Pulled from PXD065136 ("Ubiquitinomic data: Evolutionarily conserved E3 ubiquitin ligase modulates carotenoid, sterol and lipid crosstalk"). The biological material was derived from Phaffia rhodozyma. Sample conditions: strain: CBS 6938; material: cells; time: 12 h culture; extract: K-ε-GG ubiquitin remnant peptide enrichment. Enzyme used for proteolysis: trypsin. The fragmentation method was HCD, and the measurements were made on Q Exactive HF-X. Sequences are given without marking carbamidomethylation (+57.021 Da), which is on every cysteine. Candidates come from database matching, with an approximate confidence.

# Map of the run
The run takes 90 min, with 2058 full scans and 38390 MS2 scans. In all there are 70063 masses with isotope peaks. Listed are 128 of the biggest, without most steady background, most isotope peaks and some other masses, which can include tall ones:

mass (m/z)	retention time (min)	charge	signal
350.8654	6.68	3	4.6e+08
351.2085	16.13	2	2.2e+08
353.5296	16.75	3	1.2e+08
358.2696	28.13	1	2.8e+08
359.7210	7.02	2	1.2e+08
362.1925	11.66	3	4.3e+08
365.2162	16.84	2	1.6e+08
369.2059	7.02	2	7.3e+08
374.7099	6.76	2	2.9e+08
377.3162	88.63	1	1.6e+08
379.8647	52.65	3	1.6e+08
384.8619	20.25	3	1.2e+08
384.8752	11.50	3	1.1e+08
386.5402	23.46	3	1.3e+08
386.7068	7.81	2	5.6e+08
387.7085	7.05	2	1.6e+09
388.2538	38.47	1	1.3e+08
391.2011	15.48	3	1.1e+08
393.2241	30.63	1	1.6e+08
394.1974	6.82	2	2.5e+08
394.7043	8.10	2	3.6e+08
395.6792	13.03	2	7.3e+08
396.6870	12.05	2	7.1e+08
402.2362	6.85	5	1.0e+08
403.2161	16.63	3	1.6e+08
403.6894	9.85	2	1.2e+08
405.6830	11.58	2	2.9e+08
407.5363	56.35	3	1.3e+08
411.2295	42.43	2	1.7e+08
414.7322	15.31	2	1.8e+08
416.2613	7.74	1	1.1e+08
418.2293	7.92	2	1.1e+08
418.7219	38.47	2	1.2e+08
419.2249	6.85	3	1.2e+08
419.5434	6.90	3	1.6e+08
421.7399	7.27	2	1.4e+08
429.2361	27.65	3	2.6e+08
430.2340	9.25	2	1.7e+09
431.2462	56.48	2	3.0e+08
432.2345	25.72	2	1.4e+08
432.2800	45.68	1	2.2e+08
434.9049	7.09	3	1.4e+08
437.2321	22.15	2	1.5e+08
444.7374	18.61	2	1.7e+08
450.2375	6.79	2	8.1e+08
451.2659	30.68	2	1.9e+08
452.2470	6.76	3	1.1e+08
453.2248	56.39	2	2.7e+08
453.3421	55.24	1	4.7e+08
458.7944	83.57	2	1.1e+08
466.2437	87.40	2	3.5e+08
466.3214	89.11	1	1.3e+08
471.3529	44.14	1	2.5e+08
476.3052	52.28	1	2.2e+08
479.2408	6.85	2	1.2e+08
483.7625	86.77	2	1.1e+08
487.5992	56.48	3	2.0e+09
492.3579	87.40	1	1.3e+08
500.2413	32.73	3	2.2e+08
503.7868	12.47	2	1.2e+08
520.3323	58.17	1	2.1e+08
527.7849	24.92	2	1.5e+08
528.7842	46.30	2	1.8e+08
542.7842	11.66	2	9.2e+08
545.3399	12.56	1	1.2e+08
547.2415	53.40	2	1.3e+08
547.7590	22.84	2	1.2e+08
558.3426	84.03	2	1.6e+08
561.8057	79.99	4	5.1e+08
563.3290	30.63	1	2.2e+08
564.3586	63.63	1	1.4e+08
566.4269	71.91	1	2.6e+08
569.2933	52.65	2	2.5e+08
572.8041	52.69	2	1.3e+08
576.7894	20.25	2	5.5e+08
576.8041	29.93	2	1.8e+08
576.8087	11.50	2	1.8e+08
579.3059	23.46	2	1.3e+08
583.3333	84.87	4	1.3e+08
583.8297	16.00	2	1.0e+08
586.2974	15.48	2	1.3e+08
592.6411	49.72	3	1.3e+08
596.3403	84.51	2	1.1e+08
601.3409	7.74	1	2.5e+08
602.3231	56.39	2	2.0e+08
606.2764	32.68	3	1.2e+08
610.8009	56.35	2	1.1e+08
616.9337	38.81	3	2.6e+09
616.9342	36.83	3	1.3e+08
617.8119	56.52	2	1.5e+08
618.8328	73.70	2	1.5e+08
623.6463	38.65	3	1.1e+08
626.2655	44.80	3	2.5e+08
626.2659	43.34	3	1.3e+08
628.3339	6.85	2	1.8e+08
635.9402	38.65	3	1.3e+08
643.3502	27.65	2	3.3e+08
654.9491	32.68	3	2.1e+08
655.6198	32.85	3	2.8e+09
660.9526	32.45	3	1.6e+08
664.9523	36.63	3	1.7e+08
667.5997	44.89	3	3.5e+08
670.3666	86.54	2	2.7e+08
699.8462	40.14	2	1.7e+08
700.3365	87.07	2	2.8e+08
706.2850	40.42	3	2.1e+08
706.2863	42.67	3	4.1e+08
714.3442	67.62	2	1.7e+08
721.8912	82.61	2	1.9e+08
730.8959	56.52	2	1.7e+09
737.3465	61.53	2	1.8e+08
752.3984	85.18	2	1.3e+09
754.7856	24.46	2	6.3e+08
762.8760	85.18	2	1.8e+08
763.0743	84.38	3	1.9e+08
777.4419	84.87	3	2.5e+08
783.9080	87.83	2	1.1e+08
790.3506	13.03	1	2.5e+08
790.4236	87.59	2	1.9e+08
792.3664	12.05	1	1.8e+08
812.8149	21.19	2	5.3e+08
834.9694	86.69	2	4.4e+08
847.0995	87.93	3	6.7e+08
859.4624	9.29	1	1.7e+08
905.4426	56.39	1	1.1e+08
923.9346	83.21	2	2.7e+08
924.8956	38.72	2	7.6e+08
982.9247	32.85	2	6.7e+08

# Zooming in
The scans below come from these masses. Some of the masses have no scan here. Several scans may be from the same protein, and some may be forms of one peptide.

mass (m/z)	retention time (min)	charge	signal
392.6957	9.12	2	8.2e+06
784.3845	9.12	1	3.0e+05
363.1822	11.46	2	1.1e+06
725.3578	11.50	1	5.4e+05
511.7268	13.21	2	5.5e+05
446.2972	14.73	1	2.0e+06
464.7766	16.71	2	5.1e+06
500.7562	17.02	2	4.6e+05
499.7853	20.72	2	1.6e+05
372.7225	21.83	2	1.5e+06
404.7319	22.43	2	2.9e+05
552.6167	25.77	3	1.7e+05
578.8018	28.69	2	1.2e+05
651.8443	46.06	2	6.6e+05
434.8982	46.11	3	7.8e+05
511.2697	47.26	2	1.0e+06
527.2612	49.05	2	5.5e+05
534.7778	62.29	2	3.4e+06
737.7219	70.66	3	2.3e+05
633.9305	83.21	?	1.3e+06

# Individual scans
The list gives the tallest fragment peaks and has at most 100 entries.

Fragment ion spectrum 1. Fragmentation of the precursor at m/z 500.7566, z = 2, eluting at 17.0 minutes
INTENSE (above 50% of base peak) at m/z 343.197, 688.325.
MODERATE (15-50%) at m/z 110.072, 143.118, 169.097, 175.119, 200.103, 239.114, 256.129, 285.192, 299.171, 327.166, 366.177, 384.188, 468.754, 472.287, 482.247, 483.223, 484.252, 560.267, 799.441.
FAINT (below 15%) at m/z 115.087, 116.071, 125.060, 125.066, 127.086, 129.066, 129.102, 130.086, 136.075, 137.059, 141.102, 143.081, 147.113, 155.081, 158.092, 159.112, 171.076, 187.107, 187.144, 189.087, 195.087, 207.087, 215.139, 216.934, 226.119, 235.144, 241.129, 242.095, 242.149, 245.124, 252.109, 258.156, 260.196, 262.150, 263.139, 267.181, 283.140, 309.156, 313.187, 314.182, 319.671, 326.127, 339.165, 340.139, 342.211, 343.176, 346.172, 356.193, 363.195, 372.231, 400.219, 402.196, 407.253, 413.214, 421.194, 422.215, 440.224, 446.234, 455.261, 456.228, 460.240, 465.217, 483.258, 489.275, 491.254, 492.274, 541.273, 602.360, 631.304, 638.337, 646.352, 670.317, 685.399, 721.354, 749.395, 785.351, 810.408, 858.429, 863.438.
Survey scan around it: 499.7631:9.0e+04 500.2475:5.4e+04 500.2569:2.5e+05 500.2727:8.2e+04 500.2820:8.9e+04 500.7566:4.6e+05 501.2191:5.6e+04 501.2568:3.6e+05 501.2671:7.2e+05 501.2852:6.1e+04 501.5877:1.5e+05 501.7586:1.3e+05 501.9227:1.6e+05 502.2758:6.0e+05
Interpreted peaks:
y1	175.119
y4	489.275
y5	602.360
y6	749.395
y7	863.438
b2	252.109
y1-NH3	158.092
y6-CH4SO	685.399
y7-CH4SO	799.441
precursor-CH4SO++	468.754
immonium H	110.072
Proposed sequence: HNM[Oxidation]LSNLR
Reliability: 45%

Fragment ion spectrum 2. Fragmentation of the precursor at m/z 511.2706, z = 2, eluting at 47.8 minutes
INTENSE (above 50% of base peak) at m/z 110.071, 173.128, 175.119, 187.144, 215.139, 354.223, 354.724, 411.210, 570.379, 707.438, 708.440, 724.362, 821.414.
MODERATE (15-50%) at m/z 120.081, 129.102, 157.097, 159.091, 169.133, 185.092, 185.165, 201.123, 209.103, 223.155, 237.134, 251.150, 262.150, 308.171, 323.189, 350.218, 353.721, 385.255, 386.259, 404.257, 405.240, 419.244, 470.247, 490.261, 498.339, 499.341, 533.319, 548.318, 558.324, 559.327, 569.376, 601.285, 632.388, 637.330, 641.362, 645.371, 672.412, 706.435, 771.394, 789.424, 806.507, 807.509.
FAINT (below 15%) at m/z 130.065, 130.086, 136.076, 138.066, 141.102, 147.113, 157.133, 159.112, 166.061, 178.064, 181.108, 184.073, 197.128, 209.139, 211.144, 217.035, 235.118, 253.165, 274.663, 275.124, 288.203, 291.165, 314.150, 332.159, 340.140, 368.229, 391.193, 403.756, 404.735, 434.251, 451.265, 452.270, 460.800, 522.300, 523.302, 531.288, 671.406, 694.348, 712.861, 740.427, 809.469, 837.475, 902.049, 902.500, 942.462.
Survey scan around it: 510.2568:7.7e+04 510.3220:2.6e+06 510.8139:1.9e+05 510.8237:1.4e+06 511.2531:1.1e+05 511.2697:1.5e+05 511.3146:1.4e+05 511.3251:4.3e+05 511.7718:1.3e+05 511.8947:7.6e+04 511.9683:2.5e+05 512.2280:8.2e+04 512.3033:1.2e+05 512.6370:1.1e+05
Interpreted peaks:
y1	175.119
y2	262.150
y3	391.193
y4	490.261
y5	637.330
y6	724.362
y7	821.414
y7++	411.210
b2	201.123
a2	173.128
immonium F	120.081
Proposed sequence: TVPSFVESR
Reliability: 99%
Likely co-fragmented peptide: TLVHAIPIR, 2+, precursor 510.32. Ions: b2 215.139, y2 288.203, y3 385.255, b4 451.265, y4 498.339, b5 522.300, y5 569.376, y6 706.435

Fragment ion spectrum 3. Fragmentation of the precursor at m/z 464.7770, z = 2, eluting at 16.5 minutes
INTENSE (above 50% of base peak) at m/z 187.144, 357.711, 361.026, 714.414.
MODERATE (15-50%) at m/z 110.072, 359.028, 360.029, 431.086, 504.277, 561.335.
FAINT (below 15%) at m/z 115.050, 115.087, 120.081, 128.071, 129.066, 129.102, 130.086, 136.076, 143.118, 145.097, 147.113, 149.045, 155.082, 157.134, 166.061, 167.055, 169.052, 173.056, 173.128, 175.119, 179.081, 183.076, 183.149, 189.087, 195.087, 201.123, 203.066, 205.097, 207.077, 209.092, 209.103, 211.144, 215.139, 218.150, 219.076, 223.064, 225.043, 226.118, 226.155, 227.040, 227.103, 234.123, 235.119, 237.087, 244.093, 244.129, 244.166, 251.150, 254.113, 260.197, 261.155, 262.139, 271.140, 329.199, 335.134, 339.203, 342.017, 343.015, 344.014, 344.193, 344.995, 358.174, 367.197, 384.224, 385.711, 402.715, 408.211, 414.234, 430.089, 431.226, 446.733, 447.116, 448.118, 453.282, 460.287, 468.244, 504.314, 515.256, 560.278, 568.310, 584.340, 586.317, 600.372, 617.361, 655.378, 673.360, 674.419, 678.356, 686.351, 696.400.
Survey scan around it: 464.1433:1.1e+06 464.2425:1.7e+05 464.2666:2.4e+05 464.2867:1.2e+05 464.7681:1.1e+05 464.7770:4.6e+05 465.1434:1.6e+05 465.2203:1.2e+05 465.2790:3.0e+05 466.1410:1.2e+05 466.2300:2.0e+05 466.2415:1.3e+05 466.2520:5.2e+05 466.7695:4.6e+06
Interpreted peaks:
y1	147.113
y2	262.139
y3	504.277
y4	617.361
y5	714.414
y5++	357.711
b2	215.139
y1-H2O	129.102
y1-NH3	130.086
y2-H2O	244.129
y5-H2O	696.400
a2	187.144
internal PIK[GG]	453.282
internal PIK[GG]D	568.310
Proposed sequence: TLPIK[GG]DK
Reliability: 99%

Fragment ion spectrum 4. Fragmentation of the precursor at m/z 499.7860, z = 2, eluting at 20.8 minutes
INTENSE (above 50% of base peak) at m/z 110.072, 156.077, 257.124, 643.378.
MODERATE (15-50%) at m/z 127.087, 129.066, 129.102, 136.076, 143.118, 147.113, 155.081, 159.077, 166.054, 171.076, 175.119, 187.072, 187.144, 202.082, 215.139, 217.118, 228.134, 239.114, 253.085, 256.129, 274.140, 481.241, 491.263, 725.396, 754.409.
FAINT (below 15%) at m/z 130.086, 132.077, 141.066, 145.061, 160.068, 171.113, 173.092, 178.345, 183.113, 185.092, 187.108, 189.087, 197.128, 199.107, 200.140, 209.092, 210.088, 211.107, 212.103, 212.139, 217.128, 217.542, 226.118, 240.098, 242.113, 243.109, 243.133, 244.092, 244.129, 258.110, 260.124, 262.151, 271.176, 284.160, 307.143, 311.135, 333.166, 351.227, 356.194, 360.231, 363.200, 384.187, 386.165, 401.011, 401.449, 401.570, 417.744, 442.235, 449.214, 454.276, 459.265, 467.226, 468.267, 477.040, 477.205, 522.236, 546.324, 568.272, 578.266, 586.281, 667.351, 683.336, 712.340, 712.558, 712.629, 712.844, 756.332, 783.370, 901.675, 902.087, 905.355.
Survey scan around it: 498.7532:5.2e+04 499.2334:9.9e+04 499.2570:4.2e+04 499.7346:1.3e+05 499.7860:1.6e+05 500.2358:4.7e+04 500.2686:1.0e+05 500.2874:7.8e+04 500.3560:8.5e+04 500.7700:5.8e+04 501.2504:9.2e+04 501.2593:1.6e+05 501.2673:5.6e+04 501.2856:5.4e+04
Interpreted peaks:
y1	147.113
y5	546.324
y6	643.378
b2	228.134
b3	356.194
y1-H2O	129.102
y1-NH3	130.086
y7-NH3	754.409
b2-NH3	211.107
a2	200.140
Proposed sequence: INQPGTQIK
Reliability: 65%

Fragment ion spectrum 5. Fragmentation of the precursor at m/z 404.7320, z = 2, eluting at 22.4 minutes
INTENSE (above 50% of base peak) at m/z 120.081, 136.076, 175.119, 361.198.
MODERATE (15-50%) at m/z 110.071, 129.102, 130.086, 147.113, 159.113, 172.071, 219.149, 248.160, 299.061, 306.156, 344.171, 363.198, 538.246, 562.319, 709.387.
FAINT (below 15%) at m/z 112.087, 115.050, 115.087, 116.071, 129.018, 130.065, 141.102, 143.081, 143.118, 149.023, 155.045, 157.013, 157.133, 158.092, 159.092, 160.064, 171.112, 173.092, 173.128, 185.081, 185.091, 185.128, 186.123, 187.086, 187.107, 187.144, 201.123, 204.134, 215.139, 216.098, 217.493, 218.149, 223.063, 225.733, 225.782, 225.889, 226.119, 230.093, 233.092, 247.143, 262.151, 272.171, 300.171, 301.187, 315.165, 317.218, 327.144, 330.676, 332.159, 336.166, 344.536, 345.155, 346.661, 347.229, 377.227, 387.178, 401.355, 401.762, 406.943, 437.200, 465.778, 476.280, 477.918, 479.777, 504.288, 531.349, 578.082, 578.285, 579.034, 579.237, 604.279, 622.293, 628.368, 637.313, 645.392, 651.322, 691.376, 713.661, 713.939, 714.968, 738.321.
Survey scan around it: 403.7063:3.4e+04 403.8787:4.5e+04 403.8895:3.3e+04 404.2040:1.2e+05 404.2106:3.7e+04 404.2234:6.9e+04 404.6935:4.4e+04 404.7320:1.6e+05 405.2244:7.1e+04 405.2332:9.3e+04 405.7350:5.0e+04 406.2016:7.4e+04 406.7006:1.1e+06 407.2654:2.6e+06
Interpreted peaks:
y1	147.113
y2	248.160
y3	347.229
y5	562.319
y6	709.387
b2	247.143
y1-H2O	129.102
y1-NH3	130.086
y6-H2O	691.376
a2	219.149
immonium F	120.081
Proposed sequence: VFTNVTK
Reliability: 70%

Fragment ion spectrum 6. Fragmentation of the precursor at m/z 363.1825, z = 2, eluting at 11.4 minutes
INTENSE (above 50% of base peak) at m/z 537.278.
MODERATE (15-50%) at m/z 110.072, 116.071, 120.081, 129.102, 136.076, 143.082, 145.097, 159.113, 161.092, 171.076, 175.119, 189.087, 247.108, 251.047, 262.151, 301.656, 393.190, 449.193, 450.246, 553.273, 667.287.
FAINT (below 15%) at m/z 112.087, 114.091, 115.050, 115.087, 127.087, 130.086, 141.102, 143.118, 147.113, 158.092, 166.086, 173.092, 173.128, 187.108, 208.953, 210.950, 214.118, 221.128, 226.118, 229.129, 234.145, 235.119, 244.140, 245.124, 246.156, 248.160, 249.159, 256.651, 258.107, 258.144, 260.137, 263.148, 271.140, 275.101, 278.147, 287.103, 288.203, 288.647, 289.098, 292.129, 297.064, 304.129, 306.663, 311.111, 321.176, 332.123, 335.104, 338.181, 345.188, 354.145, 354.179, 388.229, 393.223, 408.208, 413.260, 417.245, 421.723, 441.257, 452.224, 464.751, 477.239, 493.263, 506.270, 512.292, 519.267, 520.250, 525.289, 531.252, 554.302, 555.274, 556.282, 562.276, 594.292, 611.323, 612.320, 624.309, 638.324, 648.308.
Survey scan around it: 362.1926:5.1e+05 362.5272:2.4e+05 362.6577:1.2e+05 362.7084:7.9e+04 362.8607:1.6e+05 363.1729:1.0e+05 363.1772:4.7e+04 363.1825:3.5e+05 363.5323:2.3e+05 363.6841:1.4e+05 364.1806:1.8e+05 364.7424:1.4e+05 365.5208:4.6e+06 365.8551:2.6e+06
Interpreted peaks:
y1	175.119
y2	246.156
y3	393.223
y4	450.246
y5	537.278
y6	638.324
b2	189.087
y1-NH3	158.092
y2-NH3	229.129
y5-H2O	519.267
y5-NH3	520.250
y5-H2O++	260.137
b2-H2O	171.076
b3-H2O	258.107
a2	161.092
precursor-H2O++	354.179
internal SGF	292.129
immonium R-NH3	112.087
immonium F	120.081
Proposed sequence: STSGFAR
Reliability: 99%

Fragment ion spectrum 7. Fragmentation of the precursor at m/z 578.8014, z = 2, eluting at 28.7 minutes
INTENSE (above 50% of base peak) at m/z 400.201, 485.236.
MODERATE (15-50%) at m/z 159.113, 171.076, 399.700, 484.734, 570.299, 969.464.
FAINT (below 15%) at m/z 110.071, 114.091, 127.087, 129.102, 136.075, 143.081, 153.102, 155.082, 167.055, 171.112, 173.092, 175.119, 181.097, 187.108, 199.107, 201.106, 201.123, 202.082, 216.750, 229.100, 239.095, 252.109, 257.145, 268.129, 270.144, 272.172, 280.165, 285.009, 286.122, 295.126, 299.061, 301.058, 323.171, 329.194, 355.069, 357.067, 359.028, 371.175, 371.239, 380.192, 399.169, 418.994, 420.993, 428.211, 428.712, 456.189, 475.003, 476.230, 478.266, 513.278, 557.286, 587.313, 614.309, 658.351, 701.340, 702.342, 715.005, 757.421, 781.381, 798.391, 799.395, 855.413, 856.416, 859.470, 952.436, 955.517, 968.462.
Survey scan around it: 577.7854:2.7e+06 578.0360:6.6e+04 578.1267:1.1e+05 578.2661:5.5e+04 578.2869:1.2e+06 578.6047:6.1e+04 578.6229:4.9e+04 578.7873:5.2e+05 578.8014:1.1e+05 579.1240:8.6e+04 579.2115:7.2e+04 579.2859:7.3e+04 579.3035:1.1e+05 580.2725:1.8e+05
Interpreted peaks:
y1	175.119
y3	371.239
y5	587.313
y6	658.351
y7	757.421
y9	955.517
y9++	478.266
b2	202.082
Proposed sequence: SNPTVATDPVR
Reliability: 90%

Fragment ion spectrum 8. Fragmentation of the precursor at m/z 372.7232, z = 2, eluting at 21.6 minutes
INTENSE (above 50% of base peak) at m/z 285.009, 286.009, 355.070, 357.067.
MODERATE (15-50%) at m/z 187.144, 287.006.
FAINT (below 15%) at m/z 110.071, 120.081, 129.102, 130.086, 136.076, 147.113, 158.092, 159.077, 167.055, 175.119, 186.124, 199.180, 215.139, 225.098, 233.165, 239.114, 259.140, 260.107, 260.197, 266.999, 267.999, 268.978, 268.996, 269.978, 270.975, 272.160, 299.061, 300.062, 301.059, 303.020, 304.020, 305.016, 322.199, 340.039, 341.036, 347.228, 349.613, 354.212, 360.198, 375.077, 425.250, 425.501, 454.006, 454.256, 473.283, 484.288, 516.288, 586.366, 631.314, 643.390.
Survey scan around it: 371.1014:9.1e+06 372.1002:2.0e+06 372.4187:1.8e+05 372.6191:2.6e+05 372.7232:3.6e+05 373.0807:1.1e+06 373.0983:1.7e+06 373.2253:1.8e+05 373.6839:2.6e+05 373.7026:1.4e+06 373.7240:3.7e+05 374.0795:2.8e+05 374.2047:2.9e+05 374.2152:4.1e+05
Interpreted peaks:
y1	175.119
y3	360.198
y4	473.283
y5	586.366
y6	643.390
y6++	322.199
b2	159.077
b3	272.160
y1-NH3	158.092
Proposed sequence: TGLIGQR
Reliability: 90%

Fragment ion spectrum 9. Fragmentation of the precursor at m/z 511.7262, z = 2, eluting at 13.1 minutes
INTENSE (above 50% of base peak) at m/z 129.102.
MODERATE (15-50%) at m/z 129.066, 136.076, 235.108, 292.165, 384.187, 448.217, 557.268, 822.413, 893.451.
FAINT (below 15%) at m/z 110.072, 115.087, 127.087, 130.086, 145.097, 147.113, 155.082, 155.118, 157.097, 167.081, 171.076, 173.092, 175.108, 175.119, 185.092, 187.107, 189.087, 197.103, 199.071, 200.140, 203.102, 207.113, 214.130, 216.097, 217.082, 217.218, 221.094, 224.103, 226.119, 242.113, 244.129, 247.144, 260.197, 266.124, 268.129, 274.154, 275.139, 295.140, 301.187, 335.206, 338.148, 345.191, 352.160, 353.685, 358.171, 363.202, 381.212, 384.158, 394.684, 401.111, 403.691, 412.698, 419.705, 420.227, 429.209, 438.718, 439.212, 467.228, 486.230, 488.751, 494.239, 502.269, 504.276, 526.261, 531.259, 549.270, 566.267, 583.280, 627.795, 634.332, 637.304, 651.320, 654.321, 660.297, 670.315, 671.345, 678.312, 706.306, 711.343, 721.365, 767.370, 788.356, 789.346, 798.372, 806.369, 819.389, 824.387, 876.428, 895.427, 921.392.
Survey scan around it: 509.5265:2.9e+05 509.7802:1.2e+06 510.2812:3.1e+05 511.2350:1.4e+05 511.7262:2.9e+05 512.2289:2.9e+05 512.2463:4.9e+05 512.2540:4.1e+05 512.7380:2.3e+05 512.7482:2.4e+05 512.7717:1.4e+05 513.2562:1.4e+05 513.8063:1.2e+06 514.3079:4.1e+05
Interpreted peaks:
y1	147.113
y2	260.197
y3	420.227
y4	549.270
y4++	275.139
y5	678.312
y6	806.369
y6++	403.691
y7	921.392
b2	217.082
y1-H2O	129.102
y1-NH3	130.086
y4-H2O	531.259
y5-H2O	660.297
y6-H2O	788.356
y6-NH3	789.346
y6-H2O++	394.684
b2-H2O	199.071
a2	189.087
Proposed sequence: TDQEECLK
Reliability: 99%

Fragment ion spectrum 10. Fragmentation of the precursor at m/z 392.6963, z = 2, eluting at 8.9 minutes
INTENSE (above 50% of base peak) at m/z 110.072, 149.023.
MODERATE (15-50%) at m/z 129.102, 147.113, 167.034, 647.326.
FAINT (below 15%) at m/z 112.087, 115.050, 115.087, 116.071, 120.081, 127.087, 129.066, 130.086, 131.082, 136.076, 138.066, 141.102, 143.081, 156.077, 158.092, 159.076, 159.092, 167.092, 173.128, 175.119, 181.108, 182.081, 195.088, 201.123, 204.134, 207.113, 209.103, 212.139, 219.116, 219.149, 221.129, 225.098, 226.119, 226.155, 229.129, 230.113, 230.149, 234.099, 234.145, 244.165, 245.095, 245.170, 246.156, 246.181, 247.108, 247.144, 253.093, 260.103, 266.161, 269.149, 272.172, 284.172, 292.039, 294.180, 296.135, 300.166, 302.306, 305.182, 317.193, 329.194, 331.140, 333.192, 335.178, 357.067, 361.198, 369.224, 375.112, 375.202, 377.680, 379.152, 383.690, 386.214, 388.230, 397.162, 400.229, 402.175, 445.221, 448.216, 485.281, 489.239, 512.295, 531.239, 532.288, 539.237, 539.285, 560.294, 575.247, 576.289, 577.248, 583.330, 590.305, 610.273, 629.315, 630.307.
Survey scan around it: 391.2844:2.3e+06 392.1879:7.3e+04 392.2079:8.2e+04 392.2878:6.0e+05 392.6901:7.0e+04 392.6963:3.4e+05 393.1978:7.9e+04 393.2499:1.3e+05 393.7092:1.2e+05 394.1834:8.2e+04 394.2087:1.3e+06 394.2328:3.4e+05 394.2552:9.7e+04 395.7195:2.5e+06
Interpreted peaks:
y1	175.119
y2	361.198
y5	576.289
y6	647.326
b2	209.103
b3	296.135
b6	610.273
y1-NH3	158.092
y6-H2O	629.315
a2	181.108
precursor-H2O++	383.690
internal ASA	230.113
internal SAGW	402.175
immonium H	110.072
immonium R-NH3	112.087
immonium W	159.092
Proposed sequence: HASAGWR
Reliability: 95%

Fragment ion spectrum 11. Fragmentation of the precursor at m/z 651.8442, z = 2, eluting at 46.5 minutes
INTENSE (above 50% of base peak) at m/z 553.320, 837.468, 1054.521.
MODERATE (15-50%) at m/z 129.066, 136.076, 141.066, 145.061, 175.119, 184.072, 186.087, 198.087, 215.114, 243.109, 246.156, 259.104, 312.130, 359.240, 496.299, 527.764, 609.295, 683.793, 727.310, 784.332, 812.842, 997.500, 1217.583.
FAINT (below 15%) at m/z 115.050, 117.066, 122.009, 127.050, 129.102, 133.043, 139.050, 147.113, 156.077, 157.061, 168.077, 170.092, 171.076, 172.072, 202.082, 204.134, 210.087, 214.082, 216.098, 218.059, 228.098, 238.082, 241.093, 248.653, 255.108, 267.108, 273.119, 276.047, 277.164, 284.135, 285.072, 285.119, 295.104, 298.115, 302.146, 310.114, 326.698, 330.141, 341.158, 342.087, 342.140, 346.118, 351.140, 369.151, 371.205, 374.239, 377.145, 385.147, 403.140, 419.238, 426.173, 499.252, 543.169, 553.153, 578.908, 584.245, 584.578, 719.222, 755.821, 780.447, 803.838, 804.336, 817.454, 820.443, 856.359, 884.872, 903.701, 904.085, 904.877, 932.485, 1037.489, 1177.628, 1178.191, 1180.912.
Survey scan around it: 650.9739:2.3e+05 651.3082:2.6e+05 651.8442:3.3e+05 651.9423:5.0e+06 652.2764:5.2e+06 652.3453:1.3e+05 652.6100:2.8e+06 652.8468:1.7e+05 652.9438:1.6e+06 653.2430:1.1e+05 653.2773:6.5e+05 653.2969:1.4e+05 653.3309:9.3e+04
Interpreted peaks:
y1	147.113
y2	204.134
y4	374.239
y8	817.454
y9	932.485
b2	129.066
b3	371.205
y1-H2O	129.102
Proposed sequence: AGK[GG]DGVTWGLGK
Reliability: 90%

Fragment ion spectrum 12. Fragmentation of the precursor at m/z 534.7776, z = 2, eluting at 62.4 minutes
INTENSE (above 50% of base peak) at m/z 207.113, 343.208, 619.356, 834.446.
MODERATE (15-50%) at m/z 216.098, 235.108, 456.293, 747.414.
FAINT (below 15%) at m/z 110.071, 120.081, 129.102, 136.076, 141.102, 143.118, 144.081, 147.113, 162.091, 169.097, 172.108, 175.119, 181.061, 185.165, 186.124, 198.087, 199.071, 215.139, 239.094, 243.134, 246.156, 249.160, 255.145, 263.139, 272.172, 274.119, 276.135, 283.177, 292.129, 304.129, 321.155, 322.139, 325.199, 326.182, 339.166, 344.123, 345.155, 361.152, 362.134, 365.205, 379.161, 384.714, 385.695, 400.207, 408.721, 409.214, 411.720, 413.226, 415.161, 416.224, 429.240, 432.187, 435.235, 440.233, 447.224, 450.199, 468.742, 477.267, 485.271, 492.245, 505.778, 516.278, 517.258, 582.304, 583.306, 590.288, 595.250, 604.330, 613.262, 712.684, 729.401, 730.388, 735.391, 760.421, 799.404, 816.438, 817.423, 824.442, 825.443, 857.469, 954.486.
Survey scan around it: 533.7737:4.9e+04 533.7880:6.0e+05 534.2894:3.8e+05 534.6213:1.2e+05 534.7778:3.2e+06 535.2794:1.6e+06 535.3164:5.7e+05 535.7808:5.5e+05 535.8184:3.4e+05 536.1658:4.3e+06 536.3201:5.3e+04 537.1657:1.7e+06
Interpreted peaks:
y1	175.119
y2	246.156
y3	343.208
y4	456.293
y5	619.356
y6	747.414
y7	834.446
b2	235.108
b3	322.139
b4	450.199
b5	613.262
y3-H2O	325.199
y3-NH3	326.182
y6-NH3	730.388
y7-H2O	816.438
y7-NH3	817.423
y7-H2O++	408.721
y7-NH3++	409.214
b3-H2O	304.129
b4-H2O	432.187
b5-H2O	595.250
a2	207.113
internal PA-CO	141.102
internal PA	169.097
internal SQ-H2O	198.087
internal SQ	216.098
internal QY	292.129
internal SQY-H2O	361.152
internal SQY	379.161
internal SQYI	492.245
immonium F	120.081
immonium Y	136.076
Proposed sequence: SFSQYIPAR
Reliability: 99%

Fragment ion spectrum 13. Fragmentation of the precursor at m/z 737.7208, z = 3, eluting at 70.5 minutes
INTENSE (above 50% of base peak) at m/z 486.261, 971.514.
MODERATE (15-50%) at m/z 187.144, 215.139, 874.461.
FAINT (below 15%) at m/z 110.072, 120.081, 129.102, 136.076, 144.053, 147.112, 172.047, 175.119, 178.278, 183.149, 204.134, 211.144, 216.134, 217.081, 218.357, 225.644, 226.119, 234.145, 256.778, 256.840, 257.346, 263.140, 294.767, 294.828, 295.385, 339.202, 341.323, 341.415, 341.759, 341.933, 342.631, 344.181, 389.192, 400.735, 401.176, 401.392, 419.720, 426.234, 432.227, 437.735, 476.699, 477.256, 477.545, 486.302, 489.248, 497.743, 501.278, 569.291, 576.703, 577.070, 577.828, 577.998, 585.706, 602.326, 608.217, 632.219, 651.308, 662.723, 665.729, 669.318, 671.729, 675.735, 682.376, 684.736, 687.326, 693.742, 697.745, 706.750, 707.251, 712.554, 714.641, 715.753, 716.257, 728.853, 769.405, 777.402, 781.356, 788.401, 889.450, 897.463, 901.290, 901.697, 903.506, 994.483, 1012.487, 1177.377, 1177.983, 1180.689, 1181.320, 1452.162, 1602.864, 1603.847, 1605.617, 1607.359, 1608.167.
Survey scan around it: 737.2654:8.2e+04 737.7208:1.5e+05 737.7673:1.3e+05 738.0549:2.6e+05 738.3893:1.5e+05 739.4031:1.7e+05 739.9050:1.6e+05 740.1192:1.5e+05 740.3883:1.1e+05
Interpreted peaks:
y1	147.112
y2	234.145
y8	777.402
y9	874.461
y9++	437.735
y10	971.514
y10++	486.261
b2	215.139
b3	344.181
b5	569.291
b6	682.376
b7	769.405
y1-H2O	129.102
y2-H2O	216.134
y10-H2O++	477.256
b10-H2O	1012.487
a2	187.144
internal PL-CO	183.149
internal PL	211.144
internal PQ	226.119
internal PQI	339.202
internal PQIS	426.234
Proposed sequence: TLEPQISSSSPLPPANSASLSK
Reliability: 90%
Likely co-fragmented peptide: TSHPPGPTTVSNFTWTPTQR, 3+, precursor 738.03. Ions: y1 175.119, y4 501.278, y5 602.326, y6 788.401, y7 889.450

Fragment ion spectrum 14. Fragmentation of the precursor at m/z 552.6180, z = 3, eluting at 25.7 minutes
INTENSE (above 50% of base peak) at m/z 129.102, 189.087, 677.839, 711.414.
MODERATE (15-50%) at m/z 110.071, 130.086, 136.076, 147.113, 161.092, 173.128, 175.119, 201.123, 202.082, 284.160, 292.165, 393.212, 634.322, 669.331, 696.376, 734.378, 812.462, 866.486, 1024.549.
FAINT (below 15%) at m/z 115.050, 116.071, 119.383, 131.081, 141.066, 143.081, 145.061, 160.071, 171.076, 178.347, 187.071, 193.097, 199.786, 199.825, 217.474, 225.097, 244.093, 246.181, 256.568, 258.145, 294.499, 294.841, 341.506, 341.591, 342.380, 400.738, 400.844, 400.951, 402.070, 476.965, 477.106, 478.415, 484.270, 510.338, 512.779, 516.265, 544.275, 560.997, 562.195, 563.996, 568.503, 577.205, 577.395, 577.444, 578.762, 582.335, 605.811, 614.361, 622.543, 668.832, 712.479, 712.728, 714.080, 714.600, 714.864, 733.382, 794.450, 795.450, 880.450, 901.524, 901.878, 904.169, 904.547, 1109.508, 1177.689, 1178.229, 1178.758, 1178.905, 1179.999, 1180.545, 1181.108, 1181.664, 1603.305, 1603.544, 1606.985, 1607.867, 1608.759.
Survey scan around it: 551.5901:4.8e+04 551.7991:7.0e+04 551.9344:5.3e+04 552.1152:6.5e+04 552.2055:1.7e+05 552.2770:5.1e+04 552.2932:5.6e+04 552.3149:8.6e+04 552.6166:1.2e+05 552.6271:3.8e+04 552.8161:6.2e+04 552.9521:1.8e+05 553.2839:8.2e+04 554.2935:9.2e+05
Interpreted peaks:
y1	147.113
y2	246.181
y5	582.335
y6	696.376
y8	866.486
y9++	484.270
y10	1024.549
y10++	512.779
y12++	605.811
y13++	634.322
y14++	677.839
y15++	734.378
b2	189.087
y1-H2O	129.102
y1-NH3	130.086
y14-H2O++	668.832
y14-NH3++	669.331
b2-H2O	171.076
b3-H2O	284.160
a2	161.092
internal SGG	202.082
internal GGE	244.093
internal ISG	258.145
immonium H	110.071
Proposed sequence: TSISGGEGTGINHQAVK
Reliability: 99%

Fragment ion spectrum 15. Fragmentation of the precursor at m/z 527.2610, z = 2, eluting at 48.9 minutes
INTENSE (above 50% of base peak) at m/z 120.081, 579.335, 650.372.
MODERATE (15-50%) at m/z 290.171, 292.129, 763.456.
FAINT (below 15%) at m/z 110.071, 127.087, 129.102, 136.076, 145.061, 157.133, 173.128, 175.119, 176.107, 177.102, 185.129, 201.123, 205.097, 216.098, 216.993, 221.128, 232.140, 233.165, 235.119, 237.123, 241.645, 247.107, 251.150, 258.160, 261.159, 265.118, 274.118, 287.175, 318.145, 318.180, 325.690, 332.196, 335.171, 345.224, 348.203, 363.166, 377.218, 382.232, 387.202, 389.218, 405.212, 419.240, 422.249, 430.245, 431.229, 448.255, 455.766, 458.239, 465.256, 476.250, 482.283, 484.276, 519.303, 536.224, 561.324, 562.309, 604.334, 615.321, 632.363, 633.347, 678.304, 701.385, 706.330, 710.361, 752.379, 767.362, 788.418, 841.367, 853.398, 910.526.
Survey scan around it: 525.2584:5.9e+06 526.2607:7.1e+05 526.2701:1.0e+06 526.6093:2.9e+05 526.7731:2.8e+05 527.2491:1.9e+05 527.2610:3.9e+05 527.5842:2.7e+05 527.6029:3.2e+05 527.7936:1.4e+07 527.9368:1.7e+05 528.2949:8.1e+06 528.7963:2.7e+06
Interpreted peaks:
y1	175.119
y4	536.224
y6	706.330
y7	853.398
b2	201.123
b4	405.212
b4-H2O	387.202
a2	173.128
a4	377.218
immonium F	120.081
Proposed sequence: TVFGISCNR
Reliability: 95%
Likely co-fragmented peptide: SGFIAPHIGR, 2+, precursor 527.79. Ions: b2 145.061, y2 232.140, b3 292.129, y3 345.224, b5 476.250, y4 482.283, y5 579.335, y6 650.372, b7 710.361, y7 763.456, y8 910.526

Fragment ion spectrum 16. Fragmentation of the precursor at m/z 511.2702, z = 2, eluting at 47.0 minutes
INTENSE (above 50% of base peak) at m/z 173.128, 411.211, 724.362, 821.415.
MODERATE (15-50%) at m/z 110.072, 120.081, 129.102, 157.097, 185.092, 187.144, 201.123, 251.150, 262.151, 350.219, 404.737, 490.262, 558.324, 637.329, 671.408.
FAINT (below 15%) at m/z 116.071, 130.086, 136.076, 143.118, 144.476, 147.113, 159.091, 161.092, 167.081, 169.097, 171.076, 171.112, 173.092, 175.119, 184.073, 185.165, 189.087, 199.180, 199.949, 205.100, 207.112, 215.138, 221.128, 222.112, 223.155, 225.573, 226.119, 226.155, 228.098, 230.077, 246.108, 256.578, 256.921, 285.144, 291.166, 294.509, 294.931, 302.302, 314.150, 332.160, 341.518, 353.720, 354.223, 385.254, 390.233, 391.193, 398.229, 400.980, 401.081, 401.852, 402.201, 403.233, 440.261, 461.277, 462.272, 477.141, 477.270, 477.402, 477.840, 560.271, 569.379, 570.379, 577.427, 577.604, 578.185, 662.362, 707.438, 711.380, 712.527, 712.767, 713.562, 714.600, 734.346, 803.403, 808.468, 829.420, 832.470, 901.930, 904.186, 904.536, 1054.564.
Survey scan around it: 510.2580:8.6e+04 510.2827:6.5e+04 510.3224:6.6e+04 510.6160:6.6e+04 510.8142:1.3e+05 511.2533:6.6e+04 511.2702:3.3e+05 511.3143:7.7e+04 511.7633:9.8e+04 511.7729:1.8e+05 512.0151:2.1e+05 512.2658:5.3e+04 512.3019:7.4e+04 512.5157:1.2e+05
Same precursor as scan 2. Recurring here: scan 2's y1, y2, y3, y4, y5, y6, y7 and y7++.
Interpreted peaks:
y1	175.119
y2	262.151
y3	391.193
y4	490.262
y5	637.329
y6	724.362
y7	821.415
y7++	411.211
b2	201.123
y7-H2O	803.403
y7-H2O++	402.201
a2	173.128
internal PS-CO	157.097
internal PS-H2O	167.081
internal PS	185.092
internal PSF-H2O	314.150
internal PSF	332.160
internal PSFVE	560.271
immonium F	120.081
Proposed sequence: TVPSFVESR
Reliability: 99%
Likely co-fragmented peptide: VLHLPAVGSK, 2+, precursor 510.81. Ions: y1 147.113, y3 291.166, b3 350.219, y4 390.233, y6 558.324, y7 671.408, y8 808.468

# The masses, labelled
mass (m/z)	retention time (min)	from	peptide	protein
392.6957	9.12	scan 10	HASAGWR	Uncharacterized protein (A0A0F7SRS1)
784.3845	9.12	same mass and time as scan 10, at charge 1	HASAGWR	Uncharacterized protein (A0A0F7SRS1)
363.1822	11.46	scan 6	STSGFAR	Uncharacterized protein (A0A0F7SRS1)
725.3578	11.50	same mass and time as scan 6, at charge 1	STSGFAR	Uncharacterized protein (A0A0F7SRS1)
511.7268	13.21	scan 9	TDQEECLK	Ribosome maturation protein SDO1 (A0A0F7SK10)
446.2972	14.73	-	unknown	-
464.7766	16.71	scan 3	TLPIK[GG]DK	IQ motif, EF-hand binding site (A0A0F7SRY8)
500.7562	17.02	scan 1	HNM[Oxidation]LSNLR (only a guess)	Uncharacterized protein (A0A0F7SRS1), if the peptide is right
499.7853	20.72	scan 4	INQPGTQIK (uncertain)	Ribosome maturation protein SDO1 (A0A0F7SK10), if the peptide is right
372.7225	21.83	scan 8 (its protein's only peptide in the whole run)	TGLIGQR	Nuclear transport receptor LGL2 (Importin beta superfamily) (A0A0F7SU68) (rests on one peptide)
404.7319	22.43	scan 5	VFTNVTK (uncertain)	Ribosome maturation protein SDO1 (A0A0F7SK10), if the peptide is right
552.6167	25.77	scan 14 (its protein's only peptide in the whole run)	TSISGGEGTGINHQAVK	Uncharacterized protein (A0A0F7SGB4) (rests on one peptide)
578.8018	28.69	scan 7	SNPTVATDPVR	Uncharacterized protein (A0A0F7SRS1)
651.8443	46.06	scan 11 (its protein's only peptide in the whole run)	AGK[GG]DGVTWGLGK	Flavin-containing amine oxidasedehydrogenase (A0A0F7SMX1) (rests on one peptide)
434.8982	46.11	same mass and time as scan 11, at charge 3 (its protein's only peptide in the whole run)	AGK[GG]DGVTWGLGK	Flavin-containing amine oxidasedehydrogenase (A0A0F7SMX1) (rests on one peptide)
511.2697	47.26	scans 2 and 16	TVPSFVESR	Uncharacterized protein (A0A0F7SRS1)
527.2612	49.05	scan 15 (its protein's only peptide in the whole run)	TVFGISCNR	Uncharacterized conserved protein (A0A0F7SES7) (rests on one peptide)
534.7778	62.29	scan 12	SFSQYIPAR	Uncharacterized protein (A0A0F7SRS1)
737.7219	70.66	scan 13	TLEPQISSSSPLPPANSASLSK	Uncharacterized protein (A0A0F7SRS1)
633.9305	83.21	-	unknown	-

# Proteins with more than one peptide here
- Scans 2, 6, 7, 10, 12, 13 and 16: 6 peptides of Uncharacterized protein (A0A0F7SRS1, Phaffia rhodozyma). These scans cover residues 53-63, 93-108, 192-213, 219-227 and 255-261 of its 294 residues. Scan 1 may belong here too.